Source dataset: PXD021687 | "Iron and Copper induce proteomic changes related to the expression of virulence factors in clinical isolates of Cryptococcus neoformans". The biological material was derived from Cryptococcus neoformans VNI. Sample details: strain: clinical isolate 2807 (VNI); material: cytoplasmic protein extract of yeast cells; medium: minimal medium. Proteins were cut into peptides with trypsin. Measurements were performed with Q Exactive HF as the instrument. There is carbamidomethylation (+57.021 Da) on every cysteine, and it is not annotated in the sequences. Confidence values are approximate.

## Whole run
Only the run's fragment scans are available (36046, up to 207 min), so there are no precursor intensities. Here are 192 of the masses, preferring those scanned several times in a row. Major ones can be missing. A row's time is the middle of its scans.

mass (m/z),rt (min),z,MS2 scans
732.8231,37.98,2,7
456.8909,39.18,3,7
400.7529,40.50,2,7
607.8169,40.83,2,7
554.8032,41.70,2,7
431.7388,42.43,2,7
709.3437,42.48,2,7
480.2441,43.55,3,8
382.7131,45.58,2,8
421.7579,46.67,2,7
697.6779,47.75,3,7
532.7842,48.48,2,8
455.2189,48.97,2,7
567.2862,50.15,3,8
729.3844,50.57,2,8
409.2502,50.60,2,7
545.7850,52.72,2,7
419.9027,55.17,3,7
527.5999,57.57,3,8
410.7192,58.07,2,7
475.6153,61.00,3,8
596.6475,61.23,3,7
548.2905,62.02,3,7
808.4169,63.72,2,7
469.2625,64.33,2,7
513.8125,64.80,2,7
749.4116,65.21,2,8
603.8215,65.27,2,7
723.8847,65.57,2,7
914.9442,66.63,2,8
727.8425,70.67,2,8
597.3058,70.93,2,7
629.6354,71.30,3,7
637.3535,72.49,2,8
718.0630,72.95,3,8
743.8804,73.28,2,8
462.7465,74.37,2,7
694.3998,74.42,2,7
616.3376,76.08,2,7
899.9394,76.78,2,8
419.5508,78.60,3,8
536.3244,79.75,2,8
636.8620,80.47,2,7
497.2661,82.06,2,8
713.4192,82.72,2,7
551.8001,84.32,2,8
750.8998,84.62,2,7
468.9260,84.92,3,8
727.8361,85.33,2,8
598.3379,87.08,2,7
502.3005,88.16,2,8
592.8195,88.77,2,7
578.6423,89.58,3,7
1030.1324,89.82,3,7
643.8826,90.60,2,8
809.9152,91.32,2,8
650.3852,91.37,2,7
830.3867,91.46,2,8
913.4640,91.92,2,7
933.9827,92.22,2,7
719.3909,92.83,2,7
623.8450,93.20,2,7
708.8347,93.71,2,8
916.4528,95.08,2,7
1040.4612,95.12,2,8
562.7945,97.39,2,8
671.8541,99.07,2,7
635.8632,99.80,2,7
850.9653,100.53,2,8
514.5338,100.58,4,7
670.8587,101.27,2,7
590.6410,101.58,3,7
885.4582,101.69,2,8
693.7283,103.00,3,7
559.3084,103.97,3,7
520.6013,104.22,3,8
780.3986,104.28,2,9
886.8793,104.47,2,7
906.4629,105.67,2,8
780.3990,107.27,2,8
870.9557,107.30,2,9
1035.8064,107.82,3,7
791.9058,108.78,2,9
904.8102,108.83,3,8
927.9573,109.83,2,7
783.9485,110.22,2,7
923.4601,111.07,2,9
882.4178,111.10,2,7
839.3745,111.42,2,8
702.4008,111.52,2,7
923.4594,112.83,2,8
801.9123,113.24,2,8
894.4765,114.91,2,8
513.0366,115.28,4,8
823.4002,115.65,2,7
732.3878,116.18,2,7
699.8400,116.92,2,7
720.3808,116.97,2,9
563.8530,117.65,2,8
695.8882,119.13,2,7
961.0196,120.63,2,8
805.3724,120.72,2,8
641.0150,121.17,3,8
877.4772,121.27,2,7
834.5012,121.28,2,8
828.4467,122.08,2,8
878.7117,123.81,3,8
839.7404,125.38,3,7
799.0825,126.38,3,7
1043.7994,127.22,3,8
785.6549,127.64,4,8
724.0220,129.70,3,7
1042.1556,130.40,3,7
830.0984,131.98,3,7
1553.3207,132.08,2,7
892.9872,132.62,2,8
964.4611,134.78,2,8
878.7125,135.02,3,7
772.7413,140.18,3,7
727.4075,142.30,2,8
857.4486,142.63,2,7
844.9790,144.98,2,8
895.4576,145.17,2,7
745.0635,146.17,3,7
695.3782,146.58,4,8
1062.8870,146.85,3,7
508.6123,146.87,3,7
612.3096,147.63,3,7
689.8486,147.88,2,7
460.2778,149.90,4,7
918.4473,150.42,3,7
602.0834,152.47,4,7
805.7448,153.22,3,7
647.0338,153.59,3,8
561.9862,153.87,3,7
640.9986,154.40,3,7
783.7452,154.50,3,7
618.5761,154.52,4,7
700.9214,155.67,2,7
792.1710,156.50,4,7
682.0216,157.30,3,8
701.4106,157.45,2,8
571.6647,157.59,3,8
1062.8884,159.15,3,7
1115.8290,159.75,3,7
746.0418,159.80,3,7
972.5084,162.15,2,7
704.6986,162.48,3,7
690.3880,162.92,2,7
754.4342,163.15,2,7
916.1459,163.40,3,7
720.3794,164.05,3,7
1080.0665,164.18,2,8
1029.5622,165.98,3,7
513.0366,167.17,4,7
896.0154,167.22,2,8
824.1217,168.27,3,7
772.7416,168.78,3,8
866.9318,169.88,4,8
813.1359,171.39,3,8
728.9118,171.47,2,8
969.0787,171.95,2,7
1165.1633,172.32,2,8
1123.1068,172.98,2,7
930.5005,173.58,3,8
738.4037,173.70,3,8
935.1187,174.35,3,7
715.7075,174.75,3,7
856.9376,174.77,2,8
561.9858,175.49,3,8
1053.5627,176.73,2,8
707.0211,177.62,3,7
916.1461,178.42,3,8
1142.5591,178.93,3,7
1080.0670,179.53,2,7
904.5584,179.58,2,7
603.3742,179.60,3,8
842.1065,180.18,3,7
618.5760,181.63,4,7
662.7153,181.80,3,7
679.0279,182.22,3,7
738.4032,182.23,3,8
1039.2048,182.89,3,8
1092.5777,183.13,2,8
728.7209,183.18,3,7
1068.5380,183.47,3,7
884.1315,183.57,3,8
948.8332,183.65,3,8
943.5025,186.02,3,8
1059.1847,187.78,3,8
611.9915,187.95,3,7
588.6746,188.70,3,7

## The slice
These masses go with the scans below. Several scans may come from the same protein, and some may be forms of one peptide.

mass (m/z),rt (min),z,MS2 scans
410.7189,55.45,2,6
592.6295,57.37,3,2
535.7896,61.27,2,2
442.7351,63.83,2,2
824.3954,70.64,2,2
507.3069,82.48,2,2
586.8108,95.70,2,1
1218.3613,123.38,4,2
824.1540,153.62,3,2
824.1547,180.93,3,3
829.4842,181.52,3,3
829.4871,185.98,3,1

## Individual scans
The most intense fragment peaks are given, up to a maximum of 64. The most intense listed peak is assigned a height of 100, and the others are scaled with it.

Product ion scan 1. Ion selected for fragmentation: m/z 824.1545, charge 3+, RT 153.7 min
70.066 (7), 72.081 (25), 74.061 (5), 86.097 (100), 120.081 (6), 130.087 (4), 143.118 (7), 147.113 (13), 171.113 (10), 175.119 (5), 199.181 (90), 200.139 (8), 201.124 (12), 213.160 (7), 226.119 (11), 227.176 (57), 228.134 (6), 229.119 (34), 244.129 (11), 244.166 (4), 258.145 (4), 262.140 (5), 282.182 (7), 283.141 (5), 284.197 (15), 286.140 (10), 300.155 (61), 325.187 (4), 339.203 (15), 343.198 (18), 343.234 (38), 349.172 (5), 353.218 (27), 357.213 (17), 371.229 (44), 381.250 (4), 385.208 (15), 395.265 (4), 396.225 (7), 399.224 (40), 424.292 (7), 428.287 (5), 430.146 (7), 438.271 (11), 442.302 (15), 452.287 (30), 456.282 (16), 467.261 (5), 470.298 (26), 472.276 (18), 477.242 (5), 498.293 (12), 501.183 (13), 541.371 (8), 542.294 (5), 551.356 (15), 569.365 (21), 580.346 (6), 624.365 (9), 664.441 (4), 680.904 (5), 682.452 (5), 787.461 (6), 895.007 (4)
Candidate sequences:
#1 LLGSVVISQGGVLPHIMAELLPVK (confidence 90%)
From: Histone H2A (CNAG_06747, J9VG26)
Annotation:
* 70.07 = imm P
* 72.08 = imm V
* 74.06 = y1++
* 86.10 = imm L/I
* 130.09 = y1-NH3
* 143.12 = internal LG-CO
* 147.11 = y1
* 171.11 = internal LG
* 199.18 = a2
* 201.12 = internal IS
* 213.16 = internal VI
* 226.12 = internal GSV-H2O
* 227.18 = b2
* 244.13 = internal GSV
* 258.15 = internal LGS
* 284.20 = b3
* 343.20 = internal GSVV
* 343.23 = y3
* 353.22 = b4-H2O
* 357.21 = internal LGSV
* 371.23 = b4
* 442.30 = a5
* 452.29 = b5-H2O
* 470.30 = b5
* 541.37 = a6
* 551.36 = b6-H2O
* 569.37 = b6
* 624.37 = y11++
* 664.44 = b7-H2O
* 680.90 = y12++
* 682.45 = b7
* 787.46 = y15++
* 895.01 = y17++
Probable co-eluting peptide: LDAVVTAAGIVENFVAHEYPIDK, 3+, precursor 824.43. Ions: b2 229.12, y2 262.14, b3 300.16, b4 399.22, y4 472.28, b5 498.29

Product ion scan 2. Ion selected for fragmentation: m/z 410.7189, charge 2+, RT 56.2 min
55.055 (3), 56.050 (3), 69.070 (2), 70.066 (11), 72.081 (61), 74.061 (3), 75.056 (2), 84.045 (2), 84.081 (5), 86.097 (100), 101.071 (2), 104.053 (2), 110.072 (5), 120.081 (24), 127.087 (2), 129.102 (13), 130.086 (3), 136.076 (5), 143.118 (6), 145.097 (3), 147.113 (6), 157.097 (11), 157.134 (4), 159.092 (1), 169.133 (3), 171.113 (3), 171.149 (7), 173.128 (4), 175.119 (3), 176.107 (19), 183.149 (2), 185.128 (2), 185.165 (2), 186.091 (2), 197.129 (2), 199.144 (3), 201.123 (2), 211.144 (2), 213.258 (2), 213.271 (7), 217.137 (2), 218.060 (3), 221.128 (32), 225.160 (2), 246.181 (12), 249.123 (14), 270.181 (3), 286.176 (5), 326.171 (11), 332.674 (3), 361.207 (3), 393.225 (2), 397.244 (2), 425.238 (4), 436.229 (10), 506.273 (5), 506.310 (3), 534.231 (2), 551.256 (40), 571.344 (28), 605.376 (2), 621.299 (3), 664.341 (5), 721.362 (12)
Candidate sequences: unassigned

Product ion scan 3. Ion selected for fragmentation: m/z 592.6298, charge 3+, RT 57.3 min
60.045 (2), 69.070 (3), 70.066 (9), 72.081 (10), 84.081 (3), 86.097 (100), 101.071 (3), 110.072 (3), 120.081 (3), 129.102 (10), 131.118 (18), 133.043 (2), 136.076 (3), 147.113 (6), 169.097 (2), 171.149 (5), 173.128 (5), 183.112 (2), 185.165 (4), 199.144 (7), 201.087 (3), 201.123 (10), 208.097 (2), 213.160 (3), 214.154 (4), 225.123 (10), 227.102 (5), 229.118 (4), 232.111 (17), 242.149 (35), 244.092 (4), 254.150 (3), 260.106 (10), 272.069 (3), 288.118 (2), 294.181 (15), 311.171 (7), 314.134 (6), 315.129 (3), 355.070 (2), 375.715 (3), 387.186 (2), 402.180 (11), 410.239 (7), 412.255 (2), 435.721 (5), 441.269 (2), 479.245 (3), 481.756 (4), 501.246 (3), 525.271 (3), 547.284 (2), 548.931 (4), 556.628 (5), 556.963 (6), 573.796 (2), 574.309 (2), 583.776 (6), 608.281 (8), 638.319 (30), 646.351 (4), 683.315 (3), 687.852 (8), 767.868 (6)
Candidate sequences:
#1 IQCVPESPDSFVNRK (confidence 99%)
From: GAMM1 protein (CNAG_06946, J9VKZ1)
Annotation:
* 60.05 = imm S
* 70.07 = imm P
* 72.08 = imm V
* 84.08 = imm K-NH3
* 86.10 = imm L/I
* 101.07 = imm Q
* 120.08 = imm F
* 129.10 = y1-H2O
* 133.04 = imm C(cam)
* 147.11 = y1
* 214.15 = a2
* 225.12 = b2-NH3
* 227.10 = internal PE
* 232.11 = internal CV-CO
* 242.15 = b2
* 260.11 = internal CV
* 314.13 = internal PES
* 375.72 = y6++
* 402.18 = b3
* 481.76 = y8++
* 501.25 = b4
* 525.27 = y9++
* 638.32 = y11++
* 687.85 = y12++
* 767.87 = y13++

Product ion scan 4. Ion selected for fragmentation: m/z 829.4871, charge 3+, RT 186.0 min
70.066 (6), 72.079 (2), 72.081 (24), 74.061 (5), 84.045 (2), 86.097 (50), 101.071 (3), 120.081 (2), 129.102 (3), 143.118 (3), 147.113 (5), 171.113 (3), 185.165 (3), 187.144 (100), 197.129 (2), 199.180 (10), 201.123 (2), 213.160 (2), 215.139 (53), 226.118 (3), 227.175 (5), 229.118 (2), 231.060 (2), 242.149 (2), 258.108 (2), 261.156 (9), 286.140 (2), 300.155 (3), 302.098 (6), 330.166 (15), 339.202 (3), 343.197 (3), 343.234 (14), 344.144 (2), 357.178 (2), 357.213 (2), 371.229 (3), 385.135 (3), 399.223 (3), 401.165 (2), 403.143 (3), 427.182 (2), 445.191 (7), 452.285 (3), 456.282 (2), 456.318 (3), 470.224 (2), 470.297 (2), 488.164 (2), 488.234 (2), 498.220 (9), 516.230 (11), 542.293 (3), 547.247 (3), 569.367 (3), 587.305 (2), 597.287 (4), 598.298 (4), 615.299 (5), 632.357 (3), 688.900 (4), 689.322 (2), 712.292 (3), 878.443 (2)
Relative to scan 1, this peptide measures about 16.00 Da heavier. The peaks in common include scan 1's b2, b4, b5, b6, y1, y1++ and y3. Shifted by that mass, divided by the ion's charge: scan 1's y11++ to 632.36, y12++ to 688.90.
Candidate sequences:
#1 LLGSVVISQGGVLPHIM(ox)AELLPVK (confidence 90%)
From: Histone H2A (CNAG_06747, J9VG26)
Annotation:
* 70.07 = imm P
* 72.08 = imm V
* 74.06 = y1++
* 84.05 = imm E-H2O
* 86.10 = imm L/I
* 101.07 = imm Q
* 129.10 = y1-H2O
* 147.11 = y1
* 199.18 = a2
* 227.18 = b2
* 343.20 = internal GSVV
* 343.23 = y3
* 357.21 = internal LGSV
* 371.23 = b4
* 452.29 = b5-H2O
* 456.32 = y4
* 470.30 = b5
* 569.37 = b6
* 632.36 = y11++
* 688.90 = y12++
Probable co-eluting peptide: TLDDAVDAAVEAGLHFAVAAGNDNK, 3+, precursor 828.74. Ions: b2 215.14, y2 261.16, b3 330.17, b4 445.19, b5 516.23, y5 547.25, b6 615.30, y7 689.32

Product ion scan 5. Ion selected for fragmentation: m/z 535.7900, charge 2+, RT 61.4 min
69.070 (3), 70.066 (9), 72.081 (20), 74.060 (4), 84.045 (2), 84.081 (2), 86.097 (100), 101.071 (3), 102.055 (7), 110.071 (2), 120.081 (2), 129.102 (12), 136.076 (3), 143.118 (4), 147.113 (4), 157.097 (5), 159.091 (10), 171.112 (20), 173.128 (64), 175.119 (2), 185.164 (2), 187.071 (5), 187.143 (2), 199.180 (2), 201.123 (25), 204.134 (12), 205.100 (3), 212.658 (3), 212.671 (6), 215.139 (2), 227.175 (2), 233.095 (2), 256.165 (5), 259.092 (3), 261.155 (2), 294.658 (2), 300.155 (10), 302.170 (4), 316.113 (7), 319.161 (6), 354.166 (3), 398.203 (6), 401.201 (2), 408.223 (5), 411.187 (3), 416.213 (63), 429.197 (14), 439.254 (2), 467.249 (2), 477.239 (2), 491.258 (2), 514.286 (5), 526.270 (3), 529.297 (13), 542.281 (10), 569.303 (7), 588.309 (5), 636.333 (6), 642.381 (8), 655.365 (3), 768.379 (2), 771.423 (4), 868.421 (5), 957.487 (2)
Candidate sequences:
#1 LADEVPEAVK (confidence 50%)
From: Tryptophan--tRNA ligase, cytoplasmic (CNAG_04604, J9VW18), if the peptide is right
Annotation:
* 70.07 = imm P
* 72.08 = imm V
* 84.05 = imm E-H2O
* 84.08 = imm K-NH3
* 86.10 = imm L/I
* 102.06 = imm E
* 129.10 = y1-H2O
* 147.11 = y1
* 300.16 = b3
* 316.11 = internal ADE
* 401.20 = a4
* 411.19 = b4-H2O
* 429.20 = b4
* 642.38 = y6
* 771.42 = y7
* 957.49 = y9
Probable co-eluting peptide: TVTMVEFGGK, 2+, precursor 534.77. Ions: b2 201.12, y2 204.13, y3 261.16, b3 302.17, y4 408.22, y6 636.33, y8 868.42

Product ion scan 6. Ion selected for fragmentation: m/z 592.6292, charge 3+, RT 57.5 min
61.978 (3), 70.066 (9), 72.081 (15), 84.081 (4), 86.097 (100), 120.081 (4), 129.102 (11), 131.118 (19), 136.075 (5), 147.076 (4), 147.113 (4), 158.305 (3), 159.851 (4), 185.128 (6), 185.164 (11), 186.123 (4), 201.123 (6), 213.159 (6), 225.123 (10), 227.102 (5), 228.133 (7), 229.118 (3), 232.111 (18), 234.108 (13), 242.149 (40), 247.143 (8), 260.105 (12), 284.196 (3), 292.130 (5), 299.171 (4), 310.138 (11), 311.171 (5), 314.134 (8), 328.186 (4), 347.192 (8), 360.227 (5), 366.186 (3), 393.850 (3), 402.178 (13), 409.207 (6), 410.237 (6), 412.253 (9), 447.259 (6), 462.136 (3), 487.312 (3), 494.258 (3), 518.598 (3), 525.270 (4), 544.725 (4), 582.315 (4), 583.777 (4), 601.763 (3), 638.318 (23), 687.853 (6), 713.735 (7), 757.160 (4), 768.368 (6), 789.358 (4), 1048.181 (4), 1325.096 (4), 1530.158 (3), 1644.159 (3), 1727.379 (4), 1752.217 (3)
The same precursor as scan 3 and at about the same time. Shared peaks include scan 3's b2, b3, y1, y9++, y11++ and y12++.
Candidate sequences:
#1 IQCVPESPDSFVNRK (confidence 90%)
From: GAMM1 protein (CNAG_06946, J9VKZ1)
Annotation:
* 70.07 = imm P
* 72.08 = imm V
* 84.08 = imm K-NH3
* 86.10 = imm L/I
* 120.08 = imm F
* 129.10 = y1-H2O
* 147.11 = y1
* 225.12 = b2-NH3
* 227.10 = internal PE
* 232.11 = internal CV-CO
* 242.15 = b2
* 247.14 = internal FV
* 260.11 = internal CV
* 314.13 = internal PES
* 402.18 = b3
* 525.27 = y9++
* 638.32 = y11++
* 687.85 = y12++

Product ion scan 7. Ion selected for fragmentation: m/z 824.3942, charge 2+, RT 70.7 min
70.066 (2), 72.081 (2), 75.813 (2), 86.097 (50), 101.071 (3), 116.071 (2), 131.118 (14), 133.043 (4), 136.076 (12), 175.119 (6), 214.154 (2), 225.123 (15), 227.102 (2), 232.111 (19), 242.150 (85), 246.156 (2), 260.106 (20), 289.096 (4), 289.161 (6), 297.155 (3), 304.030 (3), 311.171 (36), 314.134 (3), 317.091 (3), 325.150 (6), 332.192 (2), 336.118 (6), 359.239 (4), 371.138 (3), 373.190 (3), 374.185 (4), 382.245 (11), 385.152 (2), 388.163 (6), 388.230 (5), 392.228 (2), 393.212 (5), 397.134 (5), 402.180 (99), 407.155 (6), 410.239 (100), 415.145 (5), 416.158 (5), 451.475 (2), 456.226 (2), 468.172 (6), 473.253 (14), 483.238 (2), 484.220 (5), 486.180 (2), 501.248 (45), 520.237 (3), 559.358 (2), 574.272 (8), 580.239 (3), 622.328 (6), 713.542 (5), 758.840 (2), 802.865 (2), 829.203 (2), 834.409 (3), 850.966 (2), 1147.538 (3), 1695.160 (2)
Compared with scan 6, this peptide measures about 128.09 Da lighter. Shared peaks include that scan's b2 and b3. Moved by the same mass, divided by the ion's charge: scan 6's y11++ to 574.27 (y10++ here).
Candidate sequences:
#1 IQCVPESPDSFVNR (confidence 99%)
From: GAMM1 protein (CNAG_06946, J9VKZ1)
Annotation:
* 70.07 = imm P
* 72.08 = imm V
* 86.10 = imm L/I
* 101.07 = imm Q
* 133.04 = imm C(cam)
* 175.12 = y1
* 214.15 = a2
* 225.12 = b2-NH3
* 227.10 = internal PE
* 232.11 = internal CV-CO
* 242.15 = b2
* 260.11 = internal CV
* 289.10 = internal QC
* 289.16 = y2
* 314.13 = internal PES
* 374.19 = a3
* 385.15 = b3-NH3
* 388.16 = internal QCV
* 388.23 = y3
* 402.18 = b3
* 473.25 = a4
* 483.24 = b4-H2O
* 484.22 = b4-NH3
* 501.25 = b4
* 574.27 = y10++
* 622.33 = y5
* 758.84 = y13-H2O++
* 834.41 = y7
* 1147.54 = y10

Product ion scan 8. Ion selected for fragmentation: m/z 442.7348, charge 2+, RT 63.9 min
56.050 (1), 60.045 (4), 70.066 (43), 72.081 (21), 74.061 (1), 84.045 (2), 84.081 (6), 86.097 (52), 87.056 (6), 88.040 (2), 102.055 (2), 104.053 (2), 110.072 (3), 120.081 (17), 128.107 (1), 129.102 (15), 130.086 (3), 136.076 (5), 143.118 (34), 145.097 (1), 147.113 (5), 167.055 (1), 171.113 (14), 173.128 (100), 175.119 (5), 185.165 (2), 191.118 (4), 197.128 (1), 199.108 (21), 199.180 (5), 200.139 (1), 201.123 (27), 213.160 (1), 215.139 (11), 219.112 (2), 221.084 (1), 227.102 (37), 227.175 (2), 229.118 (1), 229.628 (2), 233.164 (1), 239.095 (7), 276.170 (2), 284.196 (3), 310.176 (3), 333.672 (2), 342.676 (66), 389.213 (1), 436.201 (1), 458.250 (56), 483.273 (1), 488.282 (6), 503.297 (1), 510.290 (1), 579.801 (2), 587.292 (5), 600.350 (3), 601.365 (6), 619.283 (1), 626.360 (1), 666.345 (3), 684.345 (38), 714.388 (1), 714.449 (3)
Candidate sequences:
#1 SLPEPWR (confidence 90%)
From: GAMM1 protein (CNAG_06946, J9VKZ1)
Annotation:
* 60.05 = a1
* 70.07 = imm P
* 84.05 = imm E-H2O
* 86.10 = imm L/I
* 102.06 = imm E
* 173.13 = a2
* 175.12 = y1
* 199.11 = internal PE-CO
* 201.12 = b2
* 227.10 = internal PE
* 333.67 = y5-H2O++
* 342.68 = y5++
* 458.25 = y3
* 587.29 = y4
* 684.35 = y5

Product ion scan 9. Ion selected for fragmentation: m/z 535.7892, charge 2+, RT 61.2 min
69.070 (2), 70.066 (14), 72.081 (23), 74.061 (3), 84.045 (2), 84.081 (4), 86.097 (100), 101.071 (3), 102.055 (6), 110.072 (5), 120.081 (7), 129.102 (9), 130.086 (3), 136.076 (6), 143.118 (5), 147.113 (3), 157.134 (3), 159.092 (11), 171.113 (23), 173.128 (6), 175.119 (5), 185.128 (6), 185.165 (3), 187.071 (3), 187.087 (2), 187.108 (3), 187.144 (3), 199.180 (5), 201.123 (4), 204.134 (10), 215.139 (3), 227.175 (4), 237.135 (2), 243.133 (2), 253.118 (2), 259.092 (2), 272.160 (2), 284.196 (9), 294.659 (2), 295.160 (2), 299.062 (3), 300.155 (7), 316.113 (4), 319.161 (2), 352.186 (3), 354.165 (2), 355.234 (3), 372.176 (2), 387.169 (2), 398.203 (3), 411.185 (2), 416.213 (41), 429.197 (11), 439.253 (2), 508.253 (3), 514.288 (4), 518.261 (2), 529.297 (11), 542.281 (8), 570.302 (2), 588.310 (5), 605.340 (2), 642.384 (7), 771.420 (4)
Candidate sequences:
#1 LADEVPEAVK (confidence 55%)
From: Tryptophan--tRNA ligase, cytoplasmic (CNAG_04604, J9VW18), if the peptide is right
Annotation:
* 70.07 = imm P
* 72.08 = imm V
* 84.05 = imm E-H2O
* 84.08 = imm K-NH3
* 86.10 = imm L/I
* 102.06 = imm E
* 129.10 = y1-H2O
* 130.09 = y1-NH3
* 143.12 = internal AV-CO
* 147.11 = y1
* 157.13 = a2
* 171.11 = internal AV
* 185.13 = b2
* 187.07 = internal AD
* 272.16 = y5++
* 300.16 = b3
* 316.11 = internal ADE
* 411.19 = b4-H2O
* 429.20 = b4
* 642.38 = y6
* 771.42 = y7

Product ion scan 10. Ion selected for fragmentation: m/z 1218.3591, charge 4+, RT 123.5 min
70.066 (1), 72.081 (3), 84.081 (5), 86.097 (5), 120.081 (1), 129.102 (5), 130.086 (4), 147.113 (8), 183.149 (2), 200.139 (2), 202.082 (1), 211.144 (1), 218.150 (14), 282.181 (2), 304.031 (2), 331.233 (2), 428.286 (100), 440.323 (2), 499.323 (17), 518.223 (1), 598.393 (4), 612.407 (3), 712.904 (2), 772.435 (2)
Candidate sequences: unidentified

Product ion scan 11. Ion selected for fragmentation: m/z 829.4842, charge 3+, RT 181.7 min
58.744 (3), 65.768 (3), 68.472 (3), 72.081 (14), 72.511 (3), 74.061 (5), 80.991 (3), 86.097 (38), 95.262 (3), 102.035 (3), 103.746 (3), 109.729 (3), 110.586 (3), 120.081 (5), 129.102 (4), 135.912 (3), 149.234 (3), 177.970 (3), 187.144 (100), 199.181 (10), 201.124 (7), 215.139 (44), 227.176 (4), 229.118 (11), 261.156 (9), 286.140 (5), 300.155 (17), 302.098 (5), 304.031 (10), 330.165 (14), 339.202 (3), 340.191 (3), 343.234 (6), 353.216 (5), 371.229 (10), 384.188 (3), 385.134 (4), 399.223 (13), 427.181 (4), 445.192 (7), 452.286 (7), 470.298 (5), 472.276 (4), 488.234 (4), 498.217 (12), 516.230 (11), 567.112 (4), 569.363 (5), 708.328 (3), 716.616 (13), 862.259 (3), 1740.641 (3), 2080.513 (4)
Same precursor as scan 4, but 4 min earlier. Shared peaks include scan 4's b2, b4, b5, b6, y1++ and y3.
Candidate sequences:
#1 LLGSVVISQGGVLPHIM(ox)AELLPVK (confidence 90%)
From: Histone H2A (CNAG_06747, J9VG26)
Annotation:
* 72.08 = imm V
* 74.06 = y1++
* 86.10 = imm L/I
* 129.10 = y1-H2O
* 199.18 = a2
* 227.18 = b2
* 343.23 = y3
* 353.22 = b4-H2O
* 371.23 = b4
* 452.29 = b5-H2O
* 470.30 = b5
* 569.36 = b6

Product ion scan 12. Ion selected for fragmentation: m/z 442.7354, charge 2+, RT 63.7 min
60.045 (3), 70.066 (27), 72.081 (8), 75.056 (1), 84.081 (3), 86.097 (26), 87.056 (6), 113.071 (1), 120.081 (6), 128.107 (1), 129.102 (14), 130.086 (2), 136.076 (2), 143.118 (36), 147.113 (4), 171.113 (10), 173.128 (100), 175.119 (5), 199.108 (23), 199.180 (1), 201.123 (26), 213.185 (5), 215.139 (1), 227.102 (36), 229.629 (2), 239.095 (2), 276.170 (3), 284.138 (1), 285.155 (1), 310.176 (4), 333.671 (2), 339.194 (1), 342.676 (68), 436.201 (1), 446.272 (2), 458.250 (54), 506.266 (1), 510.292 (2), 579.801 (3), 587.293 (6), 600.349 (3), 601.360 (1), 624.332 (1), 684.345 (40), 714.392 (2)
The same precursor as scan 8 and at about the same time. Recurring here: scan 8's b2, y1, y3, y4, y5 and y5++.
Candidate sequences:
#1 SLPEPWR (confidence 95%)
From: GAMM1 protein (CNAG_06946, J9VKZ1)
Annotation:
* 60.05 = a1
* 70.07 = imm P
* 86.10 = imm L/I
* 173.13 = a2
* 175.12 = y1
* 199.11 = internal PE-CO
* 201.12 = b2
* 227.10 = internal PE
* 284.14 = internal PW
* 333.67 = y5-H2O++
* 342.68 = y5++
* 458.25 = y3
* 587.29 = y4
* 684.35 = y5

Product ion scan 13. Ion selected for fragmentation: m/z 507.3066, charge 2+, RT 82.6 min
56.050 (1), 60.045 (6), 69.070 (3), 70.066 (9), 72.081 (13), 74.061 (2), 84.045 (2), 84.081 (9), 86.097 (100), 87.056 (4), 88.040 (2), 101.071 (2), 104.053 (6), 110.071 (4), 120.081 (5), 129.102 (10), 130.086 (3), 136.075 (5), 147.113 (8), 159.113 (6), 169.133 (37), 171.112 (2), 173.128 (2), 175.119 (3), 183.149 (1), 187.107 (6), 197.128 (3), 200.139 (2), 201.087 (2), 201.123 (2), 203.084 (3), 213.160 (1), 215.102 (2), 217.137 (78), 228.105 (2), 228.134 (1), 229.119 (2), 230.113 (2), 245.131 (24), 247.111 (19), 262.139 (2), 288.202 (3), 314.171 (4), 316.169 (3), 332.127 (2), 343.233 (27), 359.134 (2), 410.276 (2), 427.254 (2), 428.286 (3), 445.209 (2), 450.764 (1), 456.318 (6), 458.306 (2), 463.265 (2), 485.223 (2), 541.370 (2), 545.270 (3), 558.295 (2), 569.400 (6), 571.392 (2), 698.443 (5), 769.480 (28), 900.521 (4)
Against scan 4, the neutral mass is about 1472.84 Da lighter. Recurring here: that scan's y1, y3 and y4.
Candidate sequences:
#1 IMAELLPVK (confidence 99%)
From: Histone H2A (CNAG_06747, J9VG26)
Annotation:
* 70.07 = imm P
* 72.08 = imm V
* 84.05 = imm E-H2O
* 84.08 = imm K-NH3
* 86.10 = imm L/I
* 104.05 = imm M
* 129.10 = y1-H2O
* 130.09 = y1-NH3
* 147.11 = y1
* 169.13 = internal PV-CO
* 197.13 = internal PV
* 201.09 = internal AE
* 203.08 = internal MA
* 217.14 = a2
* 245.13 = b2
* 314.17 = internal AEL
* 316.17 = b3
* 332.13 = internal MAE
* 343.23 = y3
* 427.25 = internal AELL
* 445.21 = b4
* 450.76 = y8++
* 456.32 = y4
* 558.30 = b5
* 569.40 = y5
* 698.44 = y6
* 769.48 = y7
* 900.52 = y8

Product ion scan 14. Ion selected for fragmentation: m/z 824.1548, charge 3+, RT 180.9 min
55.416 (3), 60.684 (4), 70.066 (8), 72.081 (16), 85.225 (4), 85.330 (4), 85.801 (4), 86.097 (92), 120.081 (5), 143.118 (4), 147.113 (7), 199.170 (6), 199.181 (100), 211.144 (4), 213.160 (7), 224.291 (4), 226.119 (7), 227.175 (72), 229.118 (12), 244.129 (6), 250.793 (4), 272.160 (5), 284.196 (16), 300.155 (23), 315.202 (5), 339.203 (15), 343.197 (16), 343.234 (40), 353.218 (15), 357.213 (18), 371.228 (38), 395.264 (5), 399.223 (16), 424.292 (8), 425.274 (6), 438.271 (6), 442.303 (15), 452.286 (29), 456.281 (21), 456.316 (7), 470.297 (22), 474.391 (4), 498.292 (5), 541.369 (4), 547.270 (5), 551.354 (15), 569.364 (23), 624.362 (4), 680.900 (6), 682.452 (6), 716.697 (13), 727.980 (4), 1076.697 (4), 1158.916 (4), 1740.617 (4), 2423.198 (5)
The same precursor as scan 1, but 27 min later. Shared peaks include scan 1's b4, b5, b6, b7, y1, y3, y11++ and y12++.
Candidate sequences:
#1 LLGSVVISQGGVLPHIMAELLPVK (confidence 90%)
From: Histone H2A (CNAG_06747, J9VG26)
Annotation:
* 70.07 = imm P
* 72.08 = imm V
* 86.10 = imm L/I
* 147.11 = y1
* 199.18 = a2
* 211.14 = internal LP
* 213.16 = internal VI
* 226.12 = internal GSV-H2O
* 227.18 = b2
* 244.13 = internal GSV
* 284.20 = b3
* 343.20 = internal GSVV
* 343.23 = y3
* 353.22 = b4-H2O
* 357.21 = internal LGSV
* 371.23 = b4
* 442.30 = a5
* 452.29 = b5-H2O
* 456.32 = y4
* 470.30 = b5
* 541.37 = a6
* 551.35 = b6-H2O
* 569.36 = b6
* 624.36 = y11++
* 680.90 = y12++
* 682.45 = b7

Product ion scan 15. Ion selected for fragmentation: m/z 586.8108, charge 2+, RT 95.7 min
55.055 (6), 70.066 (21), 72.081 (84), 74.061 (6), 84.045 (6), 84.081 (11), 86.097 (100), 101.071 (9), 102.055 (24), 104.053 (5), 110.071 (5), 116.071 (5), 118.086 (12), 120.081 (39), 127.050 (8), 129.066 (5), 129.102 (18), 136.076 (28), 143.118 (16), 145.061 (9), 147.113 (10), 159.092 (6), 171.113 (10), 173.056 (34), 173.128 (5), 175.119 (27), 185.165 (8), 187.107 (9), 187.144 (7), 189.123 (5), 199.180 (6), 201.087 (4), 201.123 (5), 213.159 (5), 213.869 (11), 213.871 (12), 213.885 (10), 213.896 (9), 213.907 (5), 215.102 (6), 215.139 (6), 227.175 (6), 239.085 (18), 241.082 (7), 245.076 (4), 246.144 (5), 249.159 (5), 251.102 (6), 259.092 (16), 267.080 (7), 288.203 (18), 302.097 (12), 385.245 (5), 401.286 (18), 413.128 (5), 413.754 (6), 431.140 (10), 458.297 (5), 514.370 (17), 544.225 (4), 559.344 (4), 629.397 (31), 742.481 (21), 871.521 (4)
Candidate sequences:
#1 GDEELDLLIR (confidence 99%)
From: a variant or close relative of Histone H2A (CNAG_06747, J9VG26)
Annotation:
* 84.05 = imm E-H2O
* 86.10 = imm L/I
* 102.06 = imm E
* 145.06 = a2
* 173.06 = b2
* 175.12 = y1
* 288.20 = y2
* 302.10 = b3
* 401.29 = y3
* 413.13 = b4-H2O
* 431.14 = b4
* 514.37 = y4
* 544.23 = b5
* 629.40 = y5
* 742.48 = y6
* 871.52 = y7

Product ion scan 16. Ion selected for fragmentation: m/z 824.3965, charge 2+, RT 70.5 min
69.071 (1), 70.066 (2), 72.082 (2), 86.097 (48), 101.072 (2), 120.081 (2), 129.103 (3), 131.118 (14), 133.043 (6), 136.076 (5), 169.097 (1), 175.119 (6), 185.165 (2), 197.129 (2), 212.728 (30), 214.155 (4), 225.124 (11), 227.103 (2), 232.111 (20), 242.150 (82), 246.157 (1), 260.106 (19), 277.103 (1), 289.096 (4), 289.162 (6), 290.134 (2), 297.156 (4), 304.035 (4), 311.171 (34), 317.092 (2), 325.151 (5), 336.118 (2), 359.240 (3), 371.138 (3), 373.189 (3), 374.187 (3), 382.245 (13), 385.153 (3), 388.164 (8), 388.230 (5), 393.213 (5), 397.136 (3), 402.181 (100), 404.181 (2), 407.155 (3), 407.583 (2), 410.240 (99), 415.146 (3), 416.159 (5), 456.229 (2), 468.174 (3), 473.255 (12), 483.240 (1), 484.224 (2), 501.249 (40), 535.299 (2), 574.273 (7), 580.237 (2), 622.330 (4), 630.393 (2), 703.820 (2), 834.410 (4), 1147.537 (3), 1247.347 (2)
The same precursor as scan 7 and at about the same time. Shared peaks include that scan's b4, y1, y2, y3, y5, y7, y10 and y10++.
Candidate sequences:
#1 IQCVPESPDSFVNR (confidence 99%)
From: GAMM1 protein (CNAG_06946, J9VKZ1)
Annotation:
* 70.07 = imm P
* 72.08 = imm V
* 86.10 = imm L/I
* 101.07 = imm Q
* 120.08 = imm F
* 133.04 = imm C(cam)
* 175.12 = y1
* 197.13 = internal VP
* 214.16 = a2
* 225.12 = b2-NH3
* 227.10 = internal PE
* 232.11 = internal CV-CO
* 242.15 = b2
* 260.11 = internal CV
* 289.10 = internal QC
* 289.16 = y2
* 374.19 = a3
* 385.15 = b3-NH3
* 388.16 = internal QCV
* 388.23 = y3
* 402.18 = b3
* 473.26 = a4
* 483.24 = b4-H2O
* 484.22 = b4-NH3
* 501.25 = b4
* 535.30 = y4
* 574.27 = y10++
* 622.33 = y5
* 703.82 = y12++
* 834.41 = y7
* 1147.54 = y10

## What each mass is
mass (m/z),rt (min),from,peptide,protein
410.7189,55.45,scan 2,not assigned,-
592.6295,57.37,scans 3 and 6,IQCVPESPDSFVNRK,GAMM1 protein (J9VKZ1)
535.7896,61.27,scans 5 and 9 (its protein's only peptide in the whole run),LADEVPEAVK (uncertain),"Tryptophan--tRNA ligase, cytoplasmic (J9VW18), if the peptide is right (rests on one peptide)"
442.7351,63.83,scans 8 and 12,SLPEPWR,GAMM1 protein (J9VKZ1)
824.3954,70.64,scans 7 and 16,IQCVPESPDSFVNR,GAMM1 protein (J9VKZ1)
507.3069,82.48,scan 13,IMAELLPVK,Histone H2A (J9VG26)
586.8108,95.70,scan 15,GDEELDLLIR,a variant or close relative of Histone H2A (J9VG26)
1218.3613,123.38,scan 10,not assigned,-
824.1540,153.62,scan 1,LLGSVVISQGGVLPHIMAELLPVK,Histone H2A (J9VG26)
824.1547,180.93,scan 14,LLGSVVISQGGVLPHIMAELLPVK,Histone H2A (J9VG26)
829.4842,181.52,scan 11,LLGSVVISQGGVLPHIM(ox)AELLPVK,Histone H2A (J9VG26)
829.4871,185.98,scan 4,LLGSVVISQGGVLPHIM(ox)AELLPVK,Histone H2A (J9VG26)

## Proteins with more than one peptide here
- Scans 1, 4, 11, 13, 14 and 15: 3 peptides of Histone H2A (CNAG_06747, J9VG26) or of its close relatives.
- Scans 3, 6, 7, 8, 12 and 16: 3 peptides of GAMM1 protein (CNAG_06946, J9VKZ1). These scans cover residues 283-304 of its 348 residues.